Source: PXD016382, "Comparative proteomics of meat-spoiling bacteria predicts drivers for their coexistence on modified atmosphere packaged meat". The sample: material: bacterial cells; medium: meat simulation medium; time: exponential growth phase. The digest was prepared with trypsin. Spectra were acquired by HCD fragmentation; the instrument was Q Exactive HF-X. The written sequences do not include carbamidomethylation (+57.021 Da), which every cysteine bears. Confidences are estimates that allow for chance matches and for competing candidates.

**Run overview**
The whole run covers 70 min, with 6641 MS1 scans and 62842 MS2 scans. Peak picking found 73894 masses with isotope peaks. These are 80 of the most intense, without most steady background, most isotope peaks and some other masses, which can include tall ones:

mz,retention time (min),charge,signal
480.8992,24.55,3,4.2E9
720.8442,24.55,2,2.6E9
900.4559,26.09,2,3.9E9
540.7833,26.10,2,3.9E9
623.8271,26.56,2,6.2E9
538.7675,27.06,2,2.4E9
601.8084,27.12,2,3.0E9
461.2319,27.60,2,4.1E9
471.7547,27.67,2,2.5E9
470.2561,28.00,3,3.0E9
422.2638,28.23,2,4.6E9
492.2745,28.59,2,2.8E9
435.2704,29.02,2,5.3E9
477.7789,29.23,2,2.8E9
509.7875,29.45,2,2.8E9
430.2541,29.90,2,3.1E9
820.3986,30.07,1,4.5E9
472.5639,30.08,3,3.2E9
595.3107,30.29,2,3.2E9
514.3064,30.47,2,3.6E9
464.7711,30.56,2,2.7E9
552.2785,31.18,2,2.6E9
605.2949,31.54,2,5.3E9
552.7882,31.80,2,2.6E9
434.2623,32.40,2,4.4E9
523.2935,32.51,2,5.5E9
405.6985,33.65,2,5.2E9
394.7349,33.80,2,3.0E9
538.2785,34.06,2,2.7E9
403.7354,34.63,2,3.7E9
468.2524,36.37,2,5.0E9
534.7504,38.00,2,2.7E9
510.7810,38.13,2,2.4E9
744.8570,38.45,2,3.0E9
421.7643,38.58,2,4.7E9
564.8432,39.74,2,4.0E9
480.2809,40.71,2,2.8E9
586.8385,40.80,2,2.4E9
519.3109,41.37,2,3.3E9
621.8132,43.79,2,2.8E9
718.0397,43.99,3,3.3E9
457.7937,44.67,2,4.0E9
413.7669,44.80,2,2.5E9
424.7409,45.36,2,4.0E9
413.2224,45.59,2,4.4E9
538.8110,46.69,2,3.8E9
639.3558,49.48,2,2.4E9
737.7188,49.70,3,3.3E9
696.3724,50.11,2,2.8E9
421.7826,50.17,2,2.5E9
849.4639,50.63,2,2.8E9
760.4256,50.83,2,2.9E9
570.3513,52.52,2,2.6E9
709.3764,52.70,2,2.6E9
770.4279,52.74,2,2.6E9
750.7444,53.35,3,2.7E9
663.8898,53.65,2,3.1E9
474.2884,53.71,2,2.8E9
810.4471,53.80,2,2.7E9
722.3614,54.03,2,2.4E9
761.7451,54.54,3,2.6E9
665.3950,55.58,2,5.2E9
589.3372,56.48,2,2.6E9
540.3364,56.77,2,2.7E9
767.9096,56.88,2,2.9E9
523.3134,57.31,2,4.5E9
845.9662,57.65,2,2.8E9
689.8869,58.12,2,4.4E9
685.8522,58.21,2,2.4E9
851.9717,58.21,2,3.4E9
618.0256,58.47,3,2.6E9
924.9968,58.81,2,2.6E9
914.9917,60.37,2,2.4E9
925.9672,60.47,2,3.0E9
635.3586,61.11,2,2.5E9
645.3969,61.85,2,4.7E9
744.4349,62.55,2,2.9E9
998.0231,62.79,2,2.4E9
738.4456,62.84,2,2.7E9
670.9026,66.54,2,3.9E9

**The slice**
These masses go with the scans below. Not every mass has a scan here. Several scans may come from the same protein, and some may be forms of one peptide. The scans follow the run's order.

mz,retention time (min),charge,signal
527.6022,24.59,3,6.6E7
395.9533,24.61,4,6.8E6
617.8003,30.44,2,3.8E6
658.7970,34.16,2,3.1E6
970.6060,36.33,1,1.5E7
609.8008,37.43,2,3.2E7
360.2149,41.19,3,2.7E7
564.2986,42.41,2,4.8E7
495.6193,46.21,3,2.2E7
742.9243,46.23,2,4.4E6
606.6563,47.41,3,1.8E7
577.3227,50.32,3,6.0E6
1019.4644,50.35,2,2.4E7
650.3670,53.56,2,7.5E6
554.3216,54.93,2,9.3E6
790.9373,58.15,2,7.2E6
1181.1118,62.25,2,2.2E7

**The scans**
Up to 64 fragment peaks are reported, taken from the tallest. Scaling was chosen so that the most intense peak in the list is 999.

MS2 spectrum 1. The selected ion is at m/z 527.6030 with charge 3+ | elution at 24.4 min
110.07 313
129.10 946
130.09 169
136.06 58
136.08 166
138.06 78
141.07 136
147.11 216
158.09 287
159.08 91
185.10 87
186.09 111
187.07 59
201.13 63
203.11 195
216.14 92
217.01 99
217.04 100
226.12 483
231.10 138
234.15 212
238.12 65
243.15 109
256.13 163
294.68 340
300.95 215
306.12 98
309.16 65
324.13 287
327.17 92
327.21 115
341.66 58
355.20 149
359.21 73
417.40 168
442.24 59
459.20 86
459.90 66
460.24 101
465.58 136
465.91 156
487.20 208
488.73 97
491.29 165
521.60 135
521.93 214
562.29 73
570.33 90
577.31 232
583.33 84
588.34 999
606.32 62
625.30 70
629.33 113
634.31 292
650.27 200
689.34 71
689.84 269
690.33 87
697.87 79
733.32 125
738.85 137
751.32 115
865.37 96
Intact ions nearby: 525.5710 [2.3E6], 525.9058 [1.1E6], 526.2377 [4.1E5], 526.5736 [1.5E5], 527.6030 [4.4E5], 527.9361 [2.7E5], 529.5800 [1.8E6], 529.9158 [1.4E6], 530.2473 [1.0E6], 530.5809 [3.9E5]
Best candidate: ADHYYTNKPSAVSK
Confidence in the match: near certain
Protein: Class I SAM-dependent methyltransferase (RAK27_12575, A0AAW9K4J4)
Interpreted peaks: 147.11 is y1; 234.15 is y2; 491.29 is y5; 588.34 is y6; 294.68 is y6 2+; 629.33 is y11 2+; 697.87 is y12 2+; 465.58 is y12 3+; 187.07 is b2; 324.13 is b3; 487.20 is b4; 650.27 is b5; 751.32 is b6; 865.37 is b7; 129.10 is y1-H2O; 130.09 is y1-NH3; 216.14 is y2-H2O; 570.33 is y6-H2O; 306.12 is b3-H2O; 159.08 is a2; 459.20 is a4; 521.60 is precursor-H2O 3+; 521.93 is precursor-NH3 3+; 238.12 is int. PSA-H2O; 256.13 is int. PSA; 355.20 is int. PSAV; 442.24 is int. PSAVS; 110.07 is H immonium; 136.08 is Y immonium; 465.91 is y12 3+ M+1

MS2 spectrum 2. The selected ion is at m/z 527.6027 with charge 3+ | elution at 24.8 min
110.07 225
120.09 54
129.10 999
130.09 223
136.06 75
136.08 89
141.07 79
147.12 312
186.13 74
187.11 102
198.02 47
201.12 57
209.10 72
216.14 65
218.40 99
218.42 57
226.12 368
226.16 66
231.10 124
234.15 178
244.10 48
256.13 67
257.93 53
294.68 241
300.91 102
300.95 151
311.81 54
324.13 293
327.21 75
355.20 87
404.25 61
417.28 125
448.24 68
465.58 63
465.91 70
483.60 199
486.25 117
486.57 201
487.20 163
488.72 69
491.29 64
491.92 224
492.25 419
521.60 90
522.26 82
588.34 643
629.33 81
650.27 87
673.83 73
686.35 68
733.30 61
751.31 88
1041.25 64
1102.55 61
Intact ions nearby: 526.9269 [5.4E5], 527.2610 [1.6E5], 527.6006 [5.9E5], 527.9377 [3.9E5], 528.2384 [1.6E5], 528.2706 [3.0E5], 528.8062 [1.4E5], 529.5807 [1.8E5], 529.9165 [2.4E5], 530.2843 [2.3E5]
Same precursor as scan 1 and at about the same time. The peaks in common include scan 1's b6, y1, y2, y5, y6, y6 2+, y11 2+ and y12 3+.
Best candidate: ADHYYTNKPSAVSK
Confidence in the match: near certain
Protein: Class I SAM-dependent methyltransferase (RAK27_12575, A0AAW9K4J4)
Interpreted peaks: 147.12 is y1; 234.15 is y2; 404.25 is y4; 491.29 is y5; 588.34 is y6; 294.68 is y6 2+; 629.33 is y11 2+; 465.58 is y12 3+; 324.13 is b3; 487.20 is b4; 244.10 is b4 2+; 650.27 is b5; 751.31 is b6; 129.10 is y1-H2O; 130.09 is y1-NH3; 216.14 is y2-H2O; 733.30 is b6-H2O; 488.72 is b8-NH3 2+; 521.60 is precursor-H2O 3+; 256.13 is int. PSA; 355.20 is int. PSAV; 110.07 is H immonium; 136.08 is Y immonium

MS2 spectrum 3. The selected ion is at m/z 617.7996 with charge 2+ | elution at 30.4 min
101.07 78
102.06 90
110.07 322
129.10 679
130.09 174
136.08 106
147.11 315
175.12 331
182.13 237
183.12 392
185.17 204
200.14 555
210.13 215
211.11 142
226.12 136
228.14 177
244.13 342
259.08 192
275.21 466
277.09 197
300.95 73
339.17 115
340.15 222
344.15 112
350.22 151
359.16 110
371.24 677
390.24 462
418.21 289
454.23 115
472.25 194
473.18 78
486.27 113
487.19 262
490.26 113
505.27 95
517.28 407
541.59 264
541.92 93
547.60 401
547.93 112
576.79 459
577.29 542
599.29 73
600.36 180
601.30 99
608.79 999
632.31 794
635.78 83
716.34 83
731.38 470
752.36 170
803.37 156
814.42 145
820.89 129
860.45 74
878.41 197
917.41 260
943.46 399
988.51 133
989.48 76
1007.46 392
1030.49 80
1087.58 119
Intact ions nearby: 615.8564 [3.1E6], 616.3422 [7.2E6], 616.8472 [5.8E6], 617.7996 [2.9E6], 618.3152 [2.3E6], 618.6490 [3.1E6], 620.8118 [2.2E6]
Best candidate: QVEM(ox)VDVNER
Confidence in the match: near certain
Protein: Class I SAM-dependent methyltransferase (RAK27_12575, A0AAW9K4J4)
Interpreted peaks: 175.12 is y1; 418.21 is y3; 517.28 is y4; 632.31 is y5; 731.38 is y6; 878.41 is y7; 1007.46 is y8; 228.14 is b2; 814.42 is y7-CH4SO; 943.46 is y8-CH4SO; 210.13 is b2-H2O; 211.11 is b2-NH3; 339.17 is b3-H2O; 340.15 is b3-NH3; 487.19 is b4-NH3; 101.07 is a1; 200.14 is a2; 608.79 is precursor-H2O 2+; 102.06 is E immonium

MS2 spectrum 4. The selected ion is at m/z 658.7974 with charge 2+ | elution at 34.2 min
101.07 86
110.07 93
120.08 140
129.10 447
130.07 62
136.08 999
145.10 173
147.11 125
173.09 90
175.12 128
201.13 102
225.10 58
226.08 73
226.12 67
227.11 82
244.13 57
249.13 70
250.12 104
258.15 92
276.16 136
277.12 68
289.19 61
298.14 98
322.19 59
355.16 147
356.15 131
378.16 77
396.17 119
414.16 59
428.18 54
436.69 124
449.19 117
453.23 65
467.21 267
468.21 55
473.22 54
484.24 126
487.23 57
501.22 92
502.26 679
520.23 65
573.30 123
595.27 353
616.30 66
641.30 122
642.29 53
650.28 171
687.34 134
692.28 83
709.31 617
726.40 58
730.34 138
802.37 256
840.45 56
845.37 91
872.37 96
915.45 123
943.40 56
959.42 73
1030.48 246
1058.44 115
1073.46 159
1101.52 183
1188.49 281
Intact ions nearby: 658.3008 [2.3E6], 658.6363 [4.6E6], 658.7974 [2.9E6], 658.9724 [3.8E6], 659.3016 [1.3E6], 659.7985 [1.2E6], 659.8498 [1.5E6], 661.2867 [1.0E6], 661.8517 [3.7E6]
Best candidate: KDNNDNYMFR
Confidence in the match: near certain
Protein: Replication initiator protein A (RAK27_18580, A0AAW9K7L9)
Interpreted peaks: 175.12 is y1; 322.19 is y2; 453.23 is y3; 616.30 is y4; 730.34 is y5; 845.37 is y6; 959.42 is y7; 1073.46 is y8; 1188.49 is y9; 244.13 is b2; 226.12 is b2-H2O; 227.11 is b2-NH3; 650.28 is precursor-NH3 2+; 120.08 is F immonium; 136.08 is Y immonium

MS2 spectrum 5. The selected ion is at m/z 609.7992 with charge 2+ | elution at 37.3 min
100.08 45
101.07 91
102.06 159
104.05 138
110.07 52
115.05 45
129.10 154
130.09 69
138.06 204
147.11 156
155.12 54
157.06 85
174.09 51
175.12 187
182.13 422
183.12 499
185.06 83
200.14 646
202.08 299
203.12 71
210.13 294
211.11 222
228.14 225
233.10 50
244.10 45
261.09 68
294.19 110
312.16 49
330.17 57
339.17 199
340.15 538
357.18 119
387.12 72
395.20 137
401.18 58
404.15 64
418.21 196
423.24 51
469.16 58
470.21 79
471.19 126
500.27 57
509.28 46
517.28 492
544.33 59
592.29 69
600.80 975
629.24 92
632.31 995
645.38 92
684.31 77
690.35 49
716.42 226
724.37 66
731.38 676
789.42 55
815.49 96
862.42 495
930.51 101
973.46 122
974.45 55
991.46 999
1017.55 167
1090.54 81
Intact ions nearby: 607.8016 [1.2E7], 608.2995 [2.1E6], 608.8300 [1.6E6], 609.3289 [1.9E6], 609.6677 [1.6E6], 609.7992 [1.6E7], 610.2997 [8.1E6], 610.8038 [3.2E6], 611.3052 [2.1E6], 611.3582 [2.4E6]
Compared with scan 3, the neutral mass is about 16.00 Da lighter. Recurring here: scan 3's b2, y1, y3, y4, y5 and y6. Moved by the same mass: scan 3's y7 to 862.42, y8 to 991.46.
Best candidate: QVEMVDVNER
Confidence in the match: near certain
Protein: Class I SAM-dependent methyltransferase (RAK27_12575, A0AAW9K4J4)
Interpreted peaks: 175.12 is y1; 418.21 is y3; 517.28 is y4; 632.31 is y5; 731.38 is y6; 862.42 is y7; 991.46 is y8; 1090.54 is y9; 228.14 is b2; 357.18 is b3; 401.18 is y3-NH3; 973.46 is y8-H2O; 210.13 is b2-H2O; 211.11 is b2-NH3; 339.17 is b3-H2O; 340.15 is b3-NH3; 470.21 is b4-H2O; 684.31 is b6-H2O; 101.07 is a1; 200.14 is a2; 600.80 is precursor-H2O 2+; 233.10 is int. EM-CO; 244.10 is int. NE; 261.09 is int. EM; 102.06 is E immonium; 104.05 is M immonium
Probably co-isolated: SNSDVATHIFK, charge 2, m/z 609.82; its peaks: 147.11 is y1; 202.08 is b2; 294.19 is y2; 404.15 is b4; 544.33 is y4; 645.38 is y5; 716.42 is y6; 815.49 is y7; 930.51 is y8; 1017.55 is y9

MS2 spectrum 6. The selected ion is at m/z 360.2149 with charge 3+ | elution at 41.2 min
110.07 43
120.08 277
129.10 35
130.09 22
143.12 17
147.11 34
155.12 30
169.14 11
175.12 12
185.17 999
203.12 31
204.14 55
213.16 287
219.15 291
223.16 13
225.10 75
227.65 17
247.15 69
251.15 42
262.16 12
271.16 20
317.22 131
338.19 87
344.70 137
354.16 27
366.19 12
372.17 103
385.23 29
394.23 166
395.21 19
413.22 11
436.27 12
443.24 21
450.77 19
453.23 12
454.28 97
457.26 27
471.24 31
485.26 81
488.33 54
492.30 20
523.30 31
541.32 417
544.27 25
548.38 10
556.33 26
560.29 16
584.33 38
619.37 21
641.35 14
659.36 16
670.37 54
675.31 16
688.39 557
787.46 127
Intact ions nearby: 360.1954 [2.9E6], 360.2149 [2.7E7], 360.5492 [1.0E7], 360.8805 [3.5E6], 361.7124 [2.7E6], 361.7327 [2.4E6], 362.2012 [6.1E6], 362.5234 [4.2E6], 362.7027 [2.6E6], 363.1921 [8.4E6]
Best candidate: IIYLEEIGK with an M+1 precursor
Confidence in the match: likely
Protein: 3-dehydroquinate synthase (aroB, A0AAW8RAM8), if the peptide is right
Interpreted peaks: 147.11 is y1; 204.14 is y2; 317.22 is y3; 688.39 is y6; 344.70 is y6 2+; 129.10 is y1-H2O; 130.09 is y1-NH3; 670.37 is y6-H2O

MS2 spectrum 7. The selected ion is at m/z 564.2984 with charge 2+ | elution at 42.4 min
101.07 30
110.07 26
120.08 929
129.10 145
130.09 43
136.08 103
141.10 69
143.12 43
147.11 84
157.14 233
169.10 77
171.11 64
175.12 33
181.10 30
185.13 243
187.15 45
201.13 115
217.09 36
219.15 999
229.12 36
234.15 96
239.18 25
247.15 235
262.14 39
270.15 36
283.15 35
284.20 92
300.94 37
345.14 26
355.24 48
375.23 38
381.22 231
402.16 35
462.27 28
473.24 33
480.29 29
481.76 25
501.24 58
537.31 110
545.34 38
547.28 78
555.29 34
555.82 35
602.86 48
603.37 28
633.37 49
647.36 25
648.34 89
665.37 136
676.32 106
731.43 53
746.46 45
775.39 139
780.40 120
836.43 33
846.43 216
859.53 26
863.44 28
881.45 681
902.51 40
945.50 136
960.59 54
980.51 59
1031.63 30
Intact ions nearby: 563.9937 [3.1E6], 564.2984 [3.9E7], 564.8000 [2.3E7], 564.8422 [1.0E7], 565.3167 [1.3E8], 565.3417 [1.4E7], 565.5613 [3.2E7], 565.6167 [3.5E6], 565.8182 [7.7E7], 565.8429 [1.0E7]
Best candidate: FVTDQGVFSK
Confidence in the match: near certain
Protein: Class I SAM-dependent methyltransferase (RAK27_12575, A0AAW9K4J4)
Interpreted peaks: 147.11 is y1; 234.15 is y2; 381.22 is y3; 480.29 is y4; 537.31 is y5; 665.37 is y6; 780.40 is y7; 881.45 is y8; 980.51 is y9; 247.15 is b2; 129.10 is y1-H2O; 130.09 is y1-NH3; 462.27 is y4-H2O; 647.36 is y6-H2O; 648.34 is y6-NH3; 863.44 is y8-H2O; 481.76 is y9-H2O 2+; 219.15 is a2; 555.29 is precursor-H2O 2+; 201.13 is int. VT; 217.09 is int. TD; 345.14 is int. TDQ; 402.16 is int. TDQG; 101.07 is Q immonium; 120.08 is F immonium

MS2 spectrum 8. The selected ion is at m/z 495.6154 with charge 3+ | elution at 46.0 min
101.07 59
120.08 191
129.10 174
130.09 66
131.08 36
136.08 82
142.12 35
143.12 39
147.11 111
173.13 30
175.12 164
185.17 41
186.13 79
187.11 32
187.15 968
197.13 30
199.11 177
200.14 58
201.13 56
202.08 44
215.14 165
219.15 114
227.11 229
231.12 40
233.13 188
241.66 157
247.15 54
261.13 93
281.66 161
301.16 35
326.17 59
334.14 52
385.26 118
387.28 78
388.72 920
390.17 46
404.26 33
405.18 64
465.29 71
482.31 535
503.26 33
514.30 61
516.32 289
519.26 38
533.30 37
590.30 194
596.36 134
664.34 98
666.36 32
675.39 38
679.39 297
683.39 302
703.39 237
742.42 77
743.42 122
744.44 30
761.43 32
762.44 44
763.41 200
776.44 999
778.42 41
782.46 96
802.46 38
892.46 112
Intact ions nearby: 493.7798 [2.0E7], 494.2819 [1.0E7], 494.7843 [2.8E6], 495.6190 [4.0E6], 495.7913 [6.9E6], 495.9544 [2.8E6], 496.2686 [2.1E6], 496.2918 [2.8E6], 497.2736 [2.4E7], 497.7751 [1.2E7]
Best candidate: GKDFAAIVSNPPIR
Confidence in the match: very likely
Protein: Class I SAM-dependent methyltransferase (RAK27_12575, A0AAW9K4J4)
Interpreted peaks: 175.12 is y1; 385.26 is y3; 482.31 is y4; 241.66 is y4 2+; 596.36 is y5; 683.39 is y6; 782.46 is y7; 186.13 is b2; 301.16 is b3; 519.26 is b5; 590.30 is b6; 703.39 is b7; 802.46 is b8; 465.29 is y4-NH3; 666.36 is y6-NH3; 675.39 is a7; 334.14 is int. DFA; 405.18 is int. DFAA; 120.08 is F immonium

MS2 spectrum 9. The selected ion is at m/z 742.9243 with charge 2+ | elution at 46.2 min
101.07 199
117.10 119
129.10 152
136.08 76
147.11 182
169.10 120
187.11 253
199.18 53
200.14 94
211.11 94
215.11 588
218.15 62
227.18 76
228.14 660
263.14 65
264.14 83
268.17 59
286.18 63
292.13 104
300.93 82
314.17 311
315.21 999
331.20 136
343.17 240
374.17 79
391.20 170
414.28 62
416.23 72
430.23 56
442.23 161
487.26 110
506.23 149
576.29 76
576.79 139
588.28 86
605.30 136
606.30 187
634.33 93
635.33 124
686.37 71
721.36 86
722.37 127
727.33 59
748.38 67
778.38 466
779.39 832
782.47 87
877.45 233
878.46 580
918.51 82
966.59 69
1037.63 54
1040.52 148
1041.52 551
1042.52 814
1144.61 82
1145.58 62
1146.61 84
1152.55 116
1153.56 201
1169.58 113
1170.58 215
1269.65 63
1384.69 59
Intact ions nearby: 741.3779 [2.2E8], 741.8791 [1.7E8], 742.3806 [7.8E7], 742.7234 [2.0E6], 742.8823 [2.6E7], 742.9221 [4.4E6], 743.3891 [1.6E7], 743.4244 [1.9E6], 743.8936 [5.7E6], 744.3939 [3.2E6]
Best candidate: GKDFAAIVSNPPIR
Confidence in the match: toss-up
Protein: Class I SAM-dependent methyltransferase (RAK27_12575, A0AAW9K4J4), if the peptide is right
Interpreted peaks: 966.59 is y9; 1037.63 is y10; 169.10 is b2-NH3

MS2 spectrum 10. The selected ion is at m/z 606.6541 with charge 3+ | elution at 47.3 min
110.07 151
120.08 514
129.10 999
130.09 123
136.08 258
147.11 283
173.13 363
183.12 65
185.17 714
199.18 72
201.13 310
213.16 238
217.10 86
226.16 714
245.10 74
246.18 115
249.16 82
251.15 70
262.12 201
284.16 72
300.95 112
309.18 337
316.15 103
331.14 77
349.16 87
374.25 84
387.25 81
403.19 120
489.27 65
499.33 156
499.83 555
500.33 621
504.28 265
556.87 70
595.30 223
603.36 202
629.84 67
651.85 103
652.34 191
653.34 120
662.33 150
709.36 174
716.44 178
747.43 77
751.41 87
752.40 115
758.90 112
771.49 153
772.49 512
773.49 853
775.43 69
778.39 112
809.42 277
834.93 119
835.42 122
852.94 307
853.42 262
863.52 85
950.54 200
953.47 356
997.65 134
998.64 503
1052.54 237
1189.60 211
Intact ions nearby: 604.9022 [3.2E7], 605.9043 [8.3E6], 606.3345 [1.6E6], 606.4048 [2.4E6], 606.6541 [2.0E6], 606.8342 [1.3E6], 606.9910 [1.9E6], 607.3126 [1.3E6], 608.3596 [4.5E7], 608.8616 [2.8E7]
Best candidate: ISTVDIHVSDVYDQVK
Confidence in the match: near certain
Protein: Class I SAM-dependent methyltransferase (RAK27_12575, A0AAW9K4J4)
Interpreted peaks: 147.11 is y1; 246.18 is y2; 374.25 is y3; 489.27 is y4; 652.34 is y5; 751.41 is y6; 953.47 is y8; 1052.54 is y9; 1189.60 is y10; 595.30 is y10 2+; 651.85 is y11 2+; 709.36 is y12 2+; 758.90 is y13 2+; 809.42 is y14 2+; 852.94 is y15 2+; 201.13 is b2; 129.10 is y1-H2O; 130.09 is y1-NH3; 183.12 is b2-H2O; 284.16 is b3-H2O; 173.13 is a2; 316.15 is int. TVD; 403.19 is int. STVD; 110.07 is H immonium; 136.08 is Y immonium
Probably co-isolated: FNSFLVGAGATK, charge 2, m/z 606.33; its peaks: 262.12 is b2; 349.16 is b3; 504.28 is y6; 603.36 is y7; 716.44 is y8; 950.54 is y10

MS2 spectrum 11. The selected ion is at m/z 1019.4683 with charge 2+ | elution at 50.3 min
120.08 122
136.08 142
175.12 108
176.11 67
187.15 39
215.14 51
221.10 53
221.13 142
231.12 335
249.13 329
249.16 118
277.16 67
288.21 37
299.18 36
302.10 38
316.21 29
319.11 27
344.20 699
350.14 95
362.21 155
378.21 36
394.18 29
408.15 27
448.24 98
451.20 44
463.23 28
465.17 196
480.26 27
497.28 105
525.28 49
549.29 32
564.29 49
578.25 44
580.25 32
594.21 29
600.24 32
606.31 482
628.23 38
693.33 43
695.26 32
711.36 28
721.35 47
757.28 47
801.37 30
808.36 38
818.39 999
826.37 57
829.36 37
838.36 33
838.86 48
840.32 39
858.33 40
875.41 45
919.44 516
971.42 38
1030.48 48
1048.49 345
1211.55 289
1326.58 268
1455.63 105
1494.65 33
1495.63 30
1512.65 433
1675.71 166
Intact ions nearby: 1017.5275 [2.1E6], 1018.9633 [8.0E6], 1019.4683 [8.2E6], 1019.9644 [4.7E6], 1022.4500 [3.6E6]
Best candidate: no confident match

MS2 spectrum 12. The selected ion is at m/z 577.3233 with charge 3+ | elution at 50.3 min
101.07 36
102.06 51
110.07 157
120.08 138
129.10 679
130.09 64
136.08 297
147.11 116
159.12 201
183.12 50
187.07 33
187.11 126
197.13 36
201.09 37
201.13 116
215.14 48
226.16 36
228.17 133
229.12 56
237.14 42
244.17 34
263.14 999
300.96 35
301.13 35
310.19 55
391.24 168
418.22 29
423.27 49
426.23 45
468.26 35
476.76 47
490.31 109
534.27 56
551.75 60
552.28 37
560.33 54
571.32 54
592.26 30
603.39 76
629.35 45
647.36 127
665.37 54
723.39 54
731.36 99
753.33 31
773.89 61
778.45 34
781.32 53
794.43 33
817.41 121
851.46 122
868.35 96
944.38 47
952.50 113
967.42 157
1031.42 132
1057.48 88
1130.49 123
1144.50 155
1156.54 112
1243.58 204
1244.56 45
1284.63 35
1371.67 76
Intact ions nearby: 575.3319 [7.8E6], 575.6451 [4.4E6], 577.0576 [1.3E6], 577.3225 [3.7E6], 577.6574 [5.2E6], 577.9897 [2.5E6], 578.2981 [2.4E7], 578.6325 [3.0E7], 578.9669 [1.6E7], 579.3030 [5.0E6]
Best candidate: EVVHSILTGAYHYLK
Confidence in the match: near certain
Protein: Class I SAM-dependent methyltransferase (RAK27_12575, A0AAW9K4J4)
Interpreted peaks: 147.11 is y1; 423.27 is y3; 560.33 is y4; 723.39 is y5; 794.43 is y6; 851.46 is y7; 426.23 is y7 2+; 952.50 is y8; 476.76 is y8 2+; 468.26 is y12 3+; 229.12 is b2; 552.28 is b5; 665.37 is b6; 778.45 is b7; 129.10 is y1-H2O; 130.09 is y1-NH3; 310.19 is b3-H2O; 534.27 is b5-H2O; 647.36 is b6-H2O; 102.06 is a1; 201.13 is a2; 571.32 is precursor-H2O 3+; 110.07 is H immonium; 136.08 is Y immonium

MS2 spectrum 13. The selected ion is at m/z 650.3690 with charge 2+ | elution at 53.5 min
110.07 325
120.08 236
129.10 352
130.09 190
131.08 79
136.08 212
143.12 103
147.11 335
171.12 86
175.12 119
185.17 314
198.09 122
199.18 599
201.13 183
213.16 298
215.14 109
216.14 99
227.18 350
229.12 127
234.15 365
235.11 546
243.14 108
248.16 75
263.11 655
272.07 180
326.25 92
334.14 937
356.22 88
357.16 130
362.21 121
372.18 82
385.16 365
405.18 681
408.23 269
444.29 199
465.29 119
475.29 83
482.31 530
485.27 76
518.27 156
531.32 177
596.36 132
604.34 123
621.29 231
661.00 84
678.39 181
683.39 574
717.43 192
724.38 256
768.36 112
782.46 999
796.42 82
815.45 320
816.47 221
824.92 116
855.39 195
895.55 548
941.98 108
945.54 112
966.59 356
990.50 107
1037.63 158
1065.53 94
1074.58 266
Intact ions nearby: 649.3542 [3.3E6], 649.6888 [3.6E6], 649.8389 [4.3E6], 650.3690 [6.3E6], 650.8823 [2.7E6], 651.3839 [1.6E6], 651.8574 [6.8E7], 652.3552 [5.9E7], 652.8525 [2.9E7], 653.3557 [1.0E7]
Relative to scan 8, the neutral mass is about 185.10 Da lighter. Recurring here: scan 8's y1, y4, y5, y6 and y7.
Best candidate: DFAAIVSNPPIR
Confidence in the match: very likely
Protein: Class I SAM-dependent methyltransferase (RAK27_12575, A0AAW9K4J4)
Interpreted peaks: 175.12 is y1; 482.31 is y4; 596.36 is y5; 683.39 is y6; 782.46 is y7; 895.55 is y8; 966.59 is y9; 1037.63 is y10; 263.11 is b2; 334.14 is b3; 405.18 is b4; 518.27 is b5; 465.29 is y4-NH3; 235.11 is a2; 185.17 is int. IV-CO; 213.16 is int. IV; 120.08 is F immonium
Probably co-isolated: LLEEVIEITNK, charge 2, m/z 650.88; its peaks: 147.11 is y1; 227.18 is b2; 356.22 is b3; 362.21 is y3; 475.29 is y4; 485.27 is b4; 604.34 is y5; 717.43 is y6; 945.54 is y8; 1074.58 is y9

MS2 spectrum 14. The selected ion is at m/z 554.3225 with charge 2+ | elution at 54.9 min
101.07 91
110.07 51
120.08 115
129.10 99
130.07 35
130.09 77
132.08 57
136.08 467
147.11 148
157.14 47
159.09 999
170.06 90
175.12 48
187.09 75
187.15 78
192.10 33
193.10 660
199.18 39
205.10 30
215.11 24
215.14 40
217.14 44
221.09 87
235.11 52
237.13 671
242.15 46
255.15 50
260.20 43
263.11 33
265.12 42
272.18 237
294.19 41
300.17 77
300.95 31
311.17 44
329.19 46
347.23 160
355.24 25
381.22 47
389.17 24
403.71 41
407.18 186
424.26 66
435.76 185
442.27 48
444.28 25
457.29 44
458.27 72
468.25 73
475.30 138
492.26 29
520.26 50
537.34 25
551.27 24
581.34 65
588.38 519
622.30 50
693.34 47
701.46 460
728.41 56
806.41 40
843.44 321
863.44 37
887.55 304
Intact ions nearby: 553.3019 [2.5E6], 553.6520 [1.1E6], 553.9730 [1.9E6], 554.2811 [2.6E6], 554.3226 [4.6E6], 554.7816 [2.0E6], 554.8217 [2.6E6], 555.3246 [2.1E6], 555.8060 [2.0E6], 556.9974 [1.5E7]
Best candidate: GYWIIQSIK
Confidence in the match: near certain
Protein: Class I SAM-dependent methyltransferase (RAK27_12575, A0AAW9K4J4)
Interpreted peaks: 147.11 is y1; 260.20 is y2; 347.23 is y3; 475.30 is y4; 588.38 is y5; 701.46 is y6; 887.55 is y7; 444.28 is y7 2+; 221.09 is b2; 407.18 is b3; 520.26 is b4; 129.10 is y1-H2O; 130.09 is y1-NH3; 457.29 is y4-H2O; 458.27 is y4-NH3; 435.76 is y7-NH3 2+; 389.17 is b3-H2O; 193.10 is a2; 492.26 is a4; 242.15 is int. IQ; 272.18 is int. WI-CO; 300.17 is int. WI; 311.17 is int. IQS-H2O; 329.19 is int. IQS; 355.24 is int. IIQ; 442.27 is int. IIQS; 101.07 is Q immonium; 136.08 is Y immonium; 159.09 is W immonium

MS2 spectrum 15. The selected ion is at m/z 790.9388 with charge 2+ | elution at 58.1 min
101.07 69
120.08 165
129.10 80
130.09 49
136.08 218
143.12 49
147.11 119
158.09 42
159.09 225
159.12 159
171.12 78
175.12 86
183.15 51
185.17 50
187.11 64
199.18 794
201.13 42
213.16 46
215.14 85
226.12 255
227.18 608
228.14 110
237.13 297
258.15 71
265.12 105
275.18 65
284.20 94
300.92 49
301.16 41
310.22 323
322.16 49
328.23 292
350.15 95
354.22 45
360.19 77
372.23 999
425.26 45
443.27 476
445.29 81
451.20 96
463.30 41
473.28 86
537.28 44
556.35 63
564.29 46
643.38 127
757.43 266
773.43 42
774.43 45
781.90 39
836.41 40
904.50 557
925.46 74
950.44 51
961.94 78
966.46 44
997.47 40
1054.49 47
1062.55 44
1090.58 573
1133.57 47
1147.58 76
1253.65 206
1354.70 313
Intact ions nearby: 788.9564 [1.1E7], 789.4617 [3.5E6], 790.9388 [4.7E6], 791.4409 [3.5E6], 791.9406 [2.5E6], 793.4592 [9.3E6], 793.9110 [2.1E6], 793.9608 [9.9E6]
Best candidate: ILTYWFNSIAPQK
Confidence in the match: near certain
Protein: Replication initiator protein A (RAK27_18580, A0AAW9K7L9)
Interpreted peaks: 147.11 is y1; 275.18 is y2; 372.23 is y3; 443.27 is y4; 556.35 is y5; 643.38 is y6; 757.43 is y7; 904.50 is y8; 1090.58 is y9; 1253.65 is y10; 1354.70 is y11; 227.18 is b2; 328.23 is b3; 129.10 is y1-H2O; 130.09 is y1-NH3; 258.15 is y2-NH3; 354.22 is y3-H2O; 425.26 is y4-H2O; 537.28 is y9-NH3 2+; 310.22 is b3-H2O; 473.28 is b4-H2O; 199.18 is a2; 201.13 is int. SI; 215.14 is int. LT; 226.12 is int. PQ; 237.13 is int. TY-CO; 265.12 is int. TY; 350.15 is int. YW; 451.20 is int. TYW; 101.07 is Q immonium; 120.08 is F immonium; 136.08 is Y immonium; 159.09 is W immonium

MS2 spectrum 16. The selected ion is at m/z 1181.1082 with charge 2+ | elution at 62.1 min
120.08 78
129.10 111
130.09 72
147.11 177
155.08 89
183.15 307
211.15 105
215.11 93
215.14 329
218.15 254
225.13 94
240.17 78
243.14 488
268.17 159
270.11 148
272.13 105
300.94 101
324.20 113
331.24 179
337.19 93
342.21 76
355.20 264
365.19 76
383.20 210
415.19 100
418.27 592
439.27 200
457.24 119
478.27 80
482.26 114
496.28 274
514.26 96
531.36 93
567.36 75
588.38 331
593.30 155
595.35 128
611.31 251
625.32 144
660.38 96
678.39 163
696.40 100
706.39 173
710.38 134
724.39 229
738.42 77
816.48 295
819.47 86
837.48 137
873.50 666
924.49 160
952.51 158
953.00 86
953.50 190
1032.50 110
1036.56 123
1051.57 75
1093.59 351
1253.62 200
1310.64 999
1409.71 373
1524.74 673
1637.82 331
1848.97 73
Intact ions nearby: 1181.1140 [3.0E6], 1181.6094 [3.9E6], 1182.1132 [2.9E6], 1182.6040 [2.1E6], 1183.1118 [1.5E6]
Best candidate: ELVDGPILDVGCGYGPMGLSLAK
Confidence in the match: near certain
Protein: Class I SAM-dependent methyltransferase (RAK27_12575, A0AAW9K4J4)
Interpreted peaks: 147.11 is y1; 218.15 is y2; 331.24 is y3; 418.27 is y4; 531.36 is y5; 588.38 is y6; 816.48 is y8; 873.50 is y9; 1036.56 is y10; 1093.59 is y11; 1253.62 is y12; 1310.64 is y13; 1409.71 is y14; 1524.74 is y15; 1637.82 is y16; 924.49 is y18 2+; 953.00 is y19 2+; 243.14 is b2; 342.21 is b3; 457.24 is b4; 514.26 is b5; 611.31 is b6; 724.39 is b7; 837.48 is b8; 952.51 is b9; 1051.57 is b10; 129.10 is y1-H2O; 130.09 is y1-NH3; 225.13 is b2-H2O; 324.20 is b3-H2O; 593.30 is b6-H2O; 706.39 is b7-H2O; 819.47 is b8-H2O; 215.14 is a2; 696.40 is a7; 155.08 is int. GP; 183.15 is int. PI-CO; 211.15 is int. PI; 215.11 is int. VD; 268.17 is int. GPI; 270.11 is int. DGP; 272.13 is int. VDG; 383.20 is int. DGPI; 595.35 is int. PILDVG; 953.50 is y19 2+ M+1

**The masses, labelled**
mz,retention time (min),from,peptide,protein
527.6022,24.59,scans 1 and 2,ADHYYTNKPSAVSK,Class I SAM-dependent methyltransferase (A0AAW9K4J4)
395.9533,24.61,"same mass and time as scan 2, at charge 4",ADHYYTNKPSAVSK,Class I SAM-dependent methyltransferase (A0AAW9K4J4)
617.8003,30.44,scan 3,QVEM(ox)VDVNER,Class I SAM-dependent methyltransferase (A0AAW9K4J4)
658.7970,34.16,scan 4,KDNNDNYMFR,Replication initiator protein A (A0AAW9K7L9)
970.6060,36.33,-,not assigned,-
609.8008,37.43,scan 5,QVEMVDVNER,Class I SAM-dependent methyltransferase (A0AAW9K4J4)
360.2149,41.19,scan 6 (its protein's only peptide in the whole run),IIYLEEIGK with an M+1 precursor (uncertain),"aroB, if the peptide is right (rests on one peptide)"
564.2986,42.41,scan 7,FVTDQGVFSK,Class I SAM-dependent methyltransferase (A0AAW9K4J4)
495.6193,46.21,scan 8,GKDFAAIVSNPPIR,Class I SAM-dependent methyltransferase (A0AAW9K4J4)
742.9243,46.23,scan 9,GKDFAAIVSNPPIR (uncertain),"Class I SAM-dependent methyltransferase (A0AAW9K4J4), if the peptide is right"
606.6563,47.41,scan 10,ISTVDIHVSDVYDQVK,Class I SAM-dependent methyltransferase (A0AAW9K4J4)
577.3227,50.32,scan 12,EVVHSILTGAYHYLK,Class I SAM-dependent methyltransferase (A0AAW9K4J4)
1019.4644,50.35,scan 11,not assigned,-
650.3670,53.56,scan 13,DFAAIVSNPPIR,Class I SAM-dependent methyltransferase (A0AAW9K4J4)
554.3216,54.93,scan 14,GYWIIQSIK,Class I SAM-dependent methyltransferase (A0AAW9K4J4)
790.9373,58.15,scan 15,ILTYWFNSIAPQK,Replication initiator protein A (A0AAW9K7L9)
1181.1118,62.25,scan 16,ELVDGPILDVGCGYGPMGLSLAK,Class I SAM-dependent methyltransferase (A0AAW9K4J4)

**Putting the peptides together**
- Scans 1, 2, 3, 5, 7, 8, 10, 12, 13, 14 and 16: 9 peptides of Class I SAM-dependent methyltransferase (RAK27_12575, A0AAW9K4J4). These scans cover residues 2-15, 30-39, 57-79, 85-94, 108-137, 141-155 and 192-200 of its 203 residues. Scan 9 may belong here too.
- Scans 4 and 15: 2 peptides of Replication initiator protein A (RAK27_18580, A0AAW9K7L9). These scans cover residues 290-312 of its 327 residues.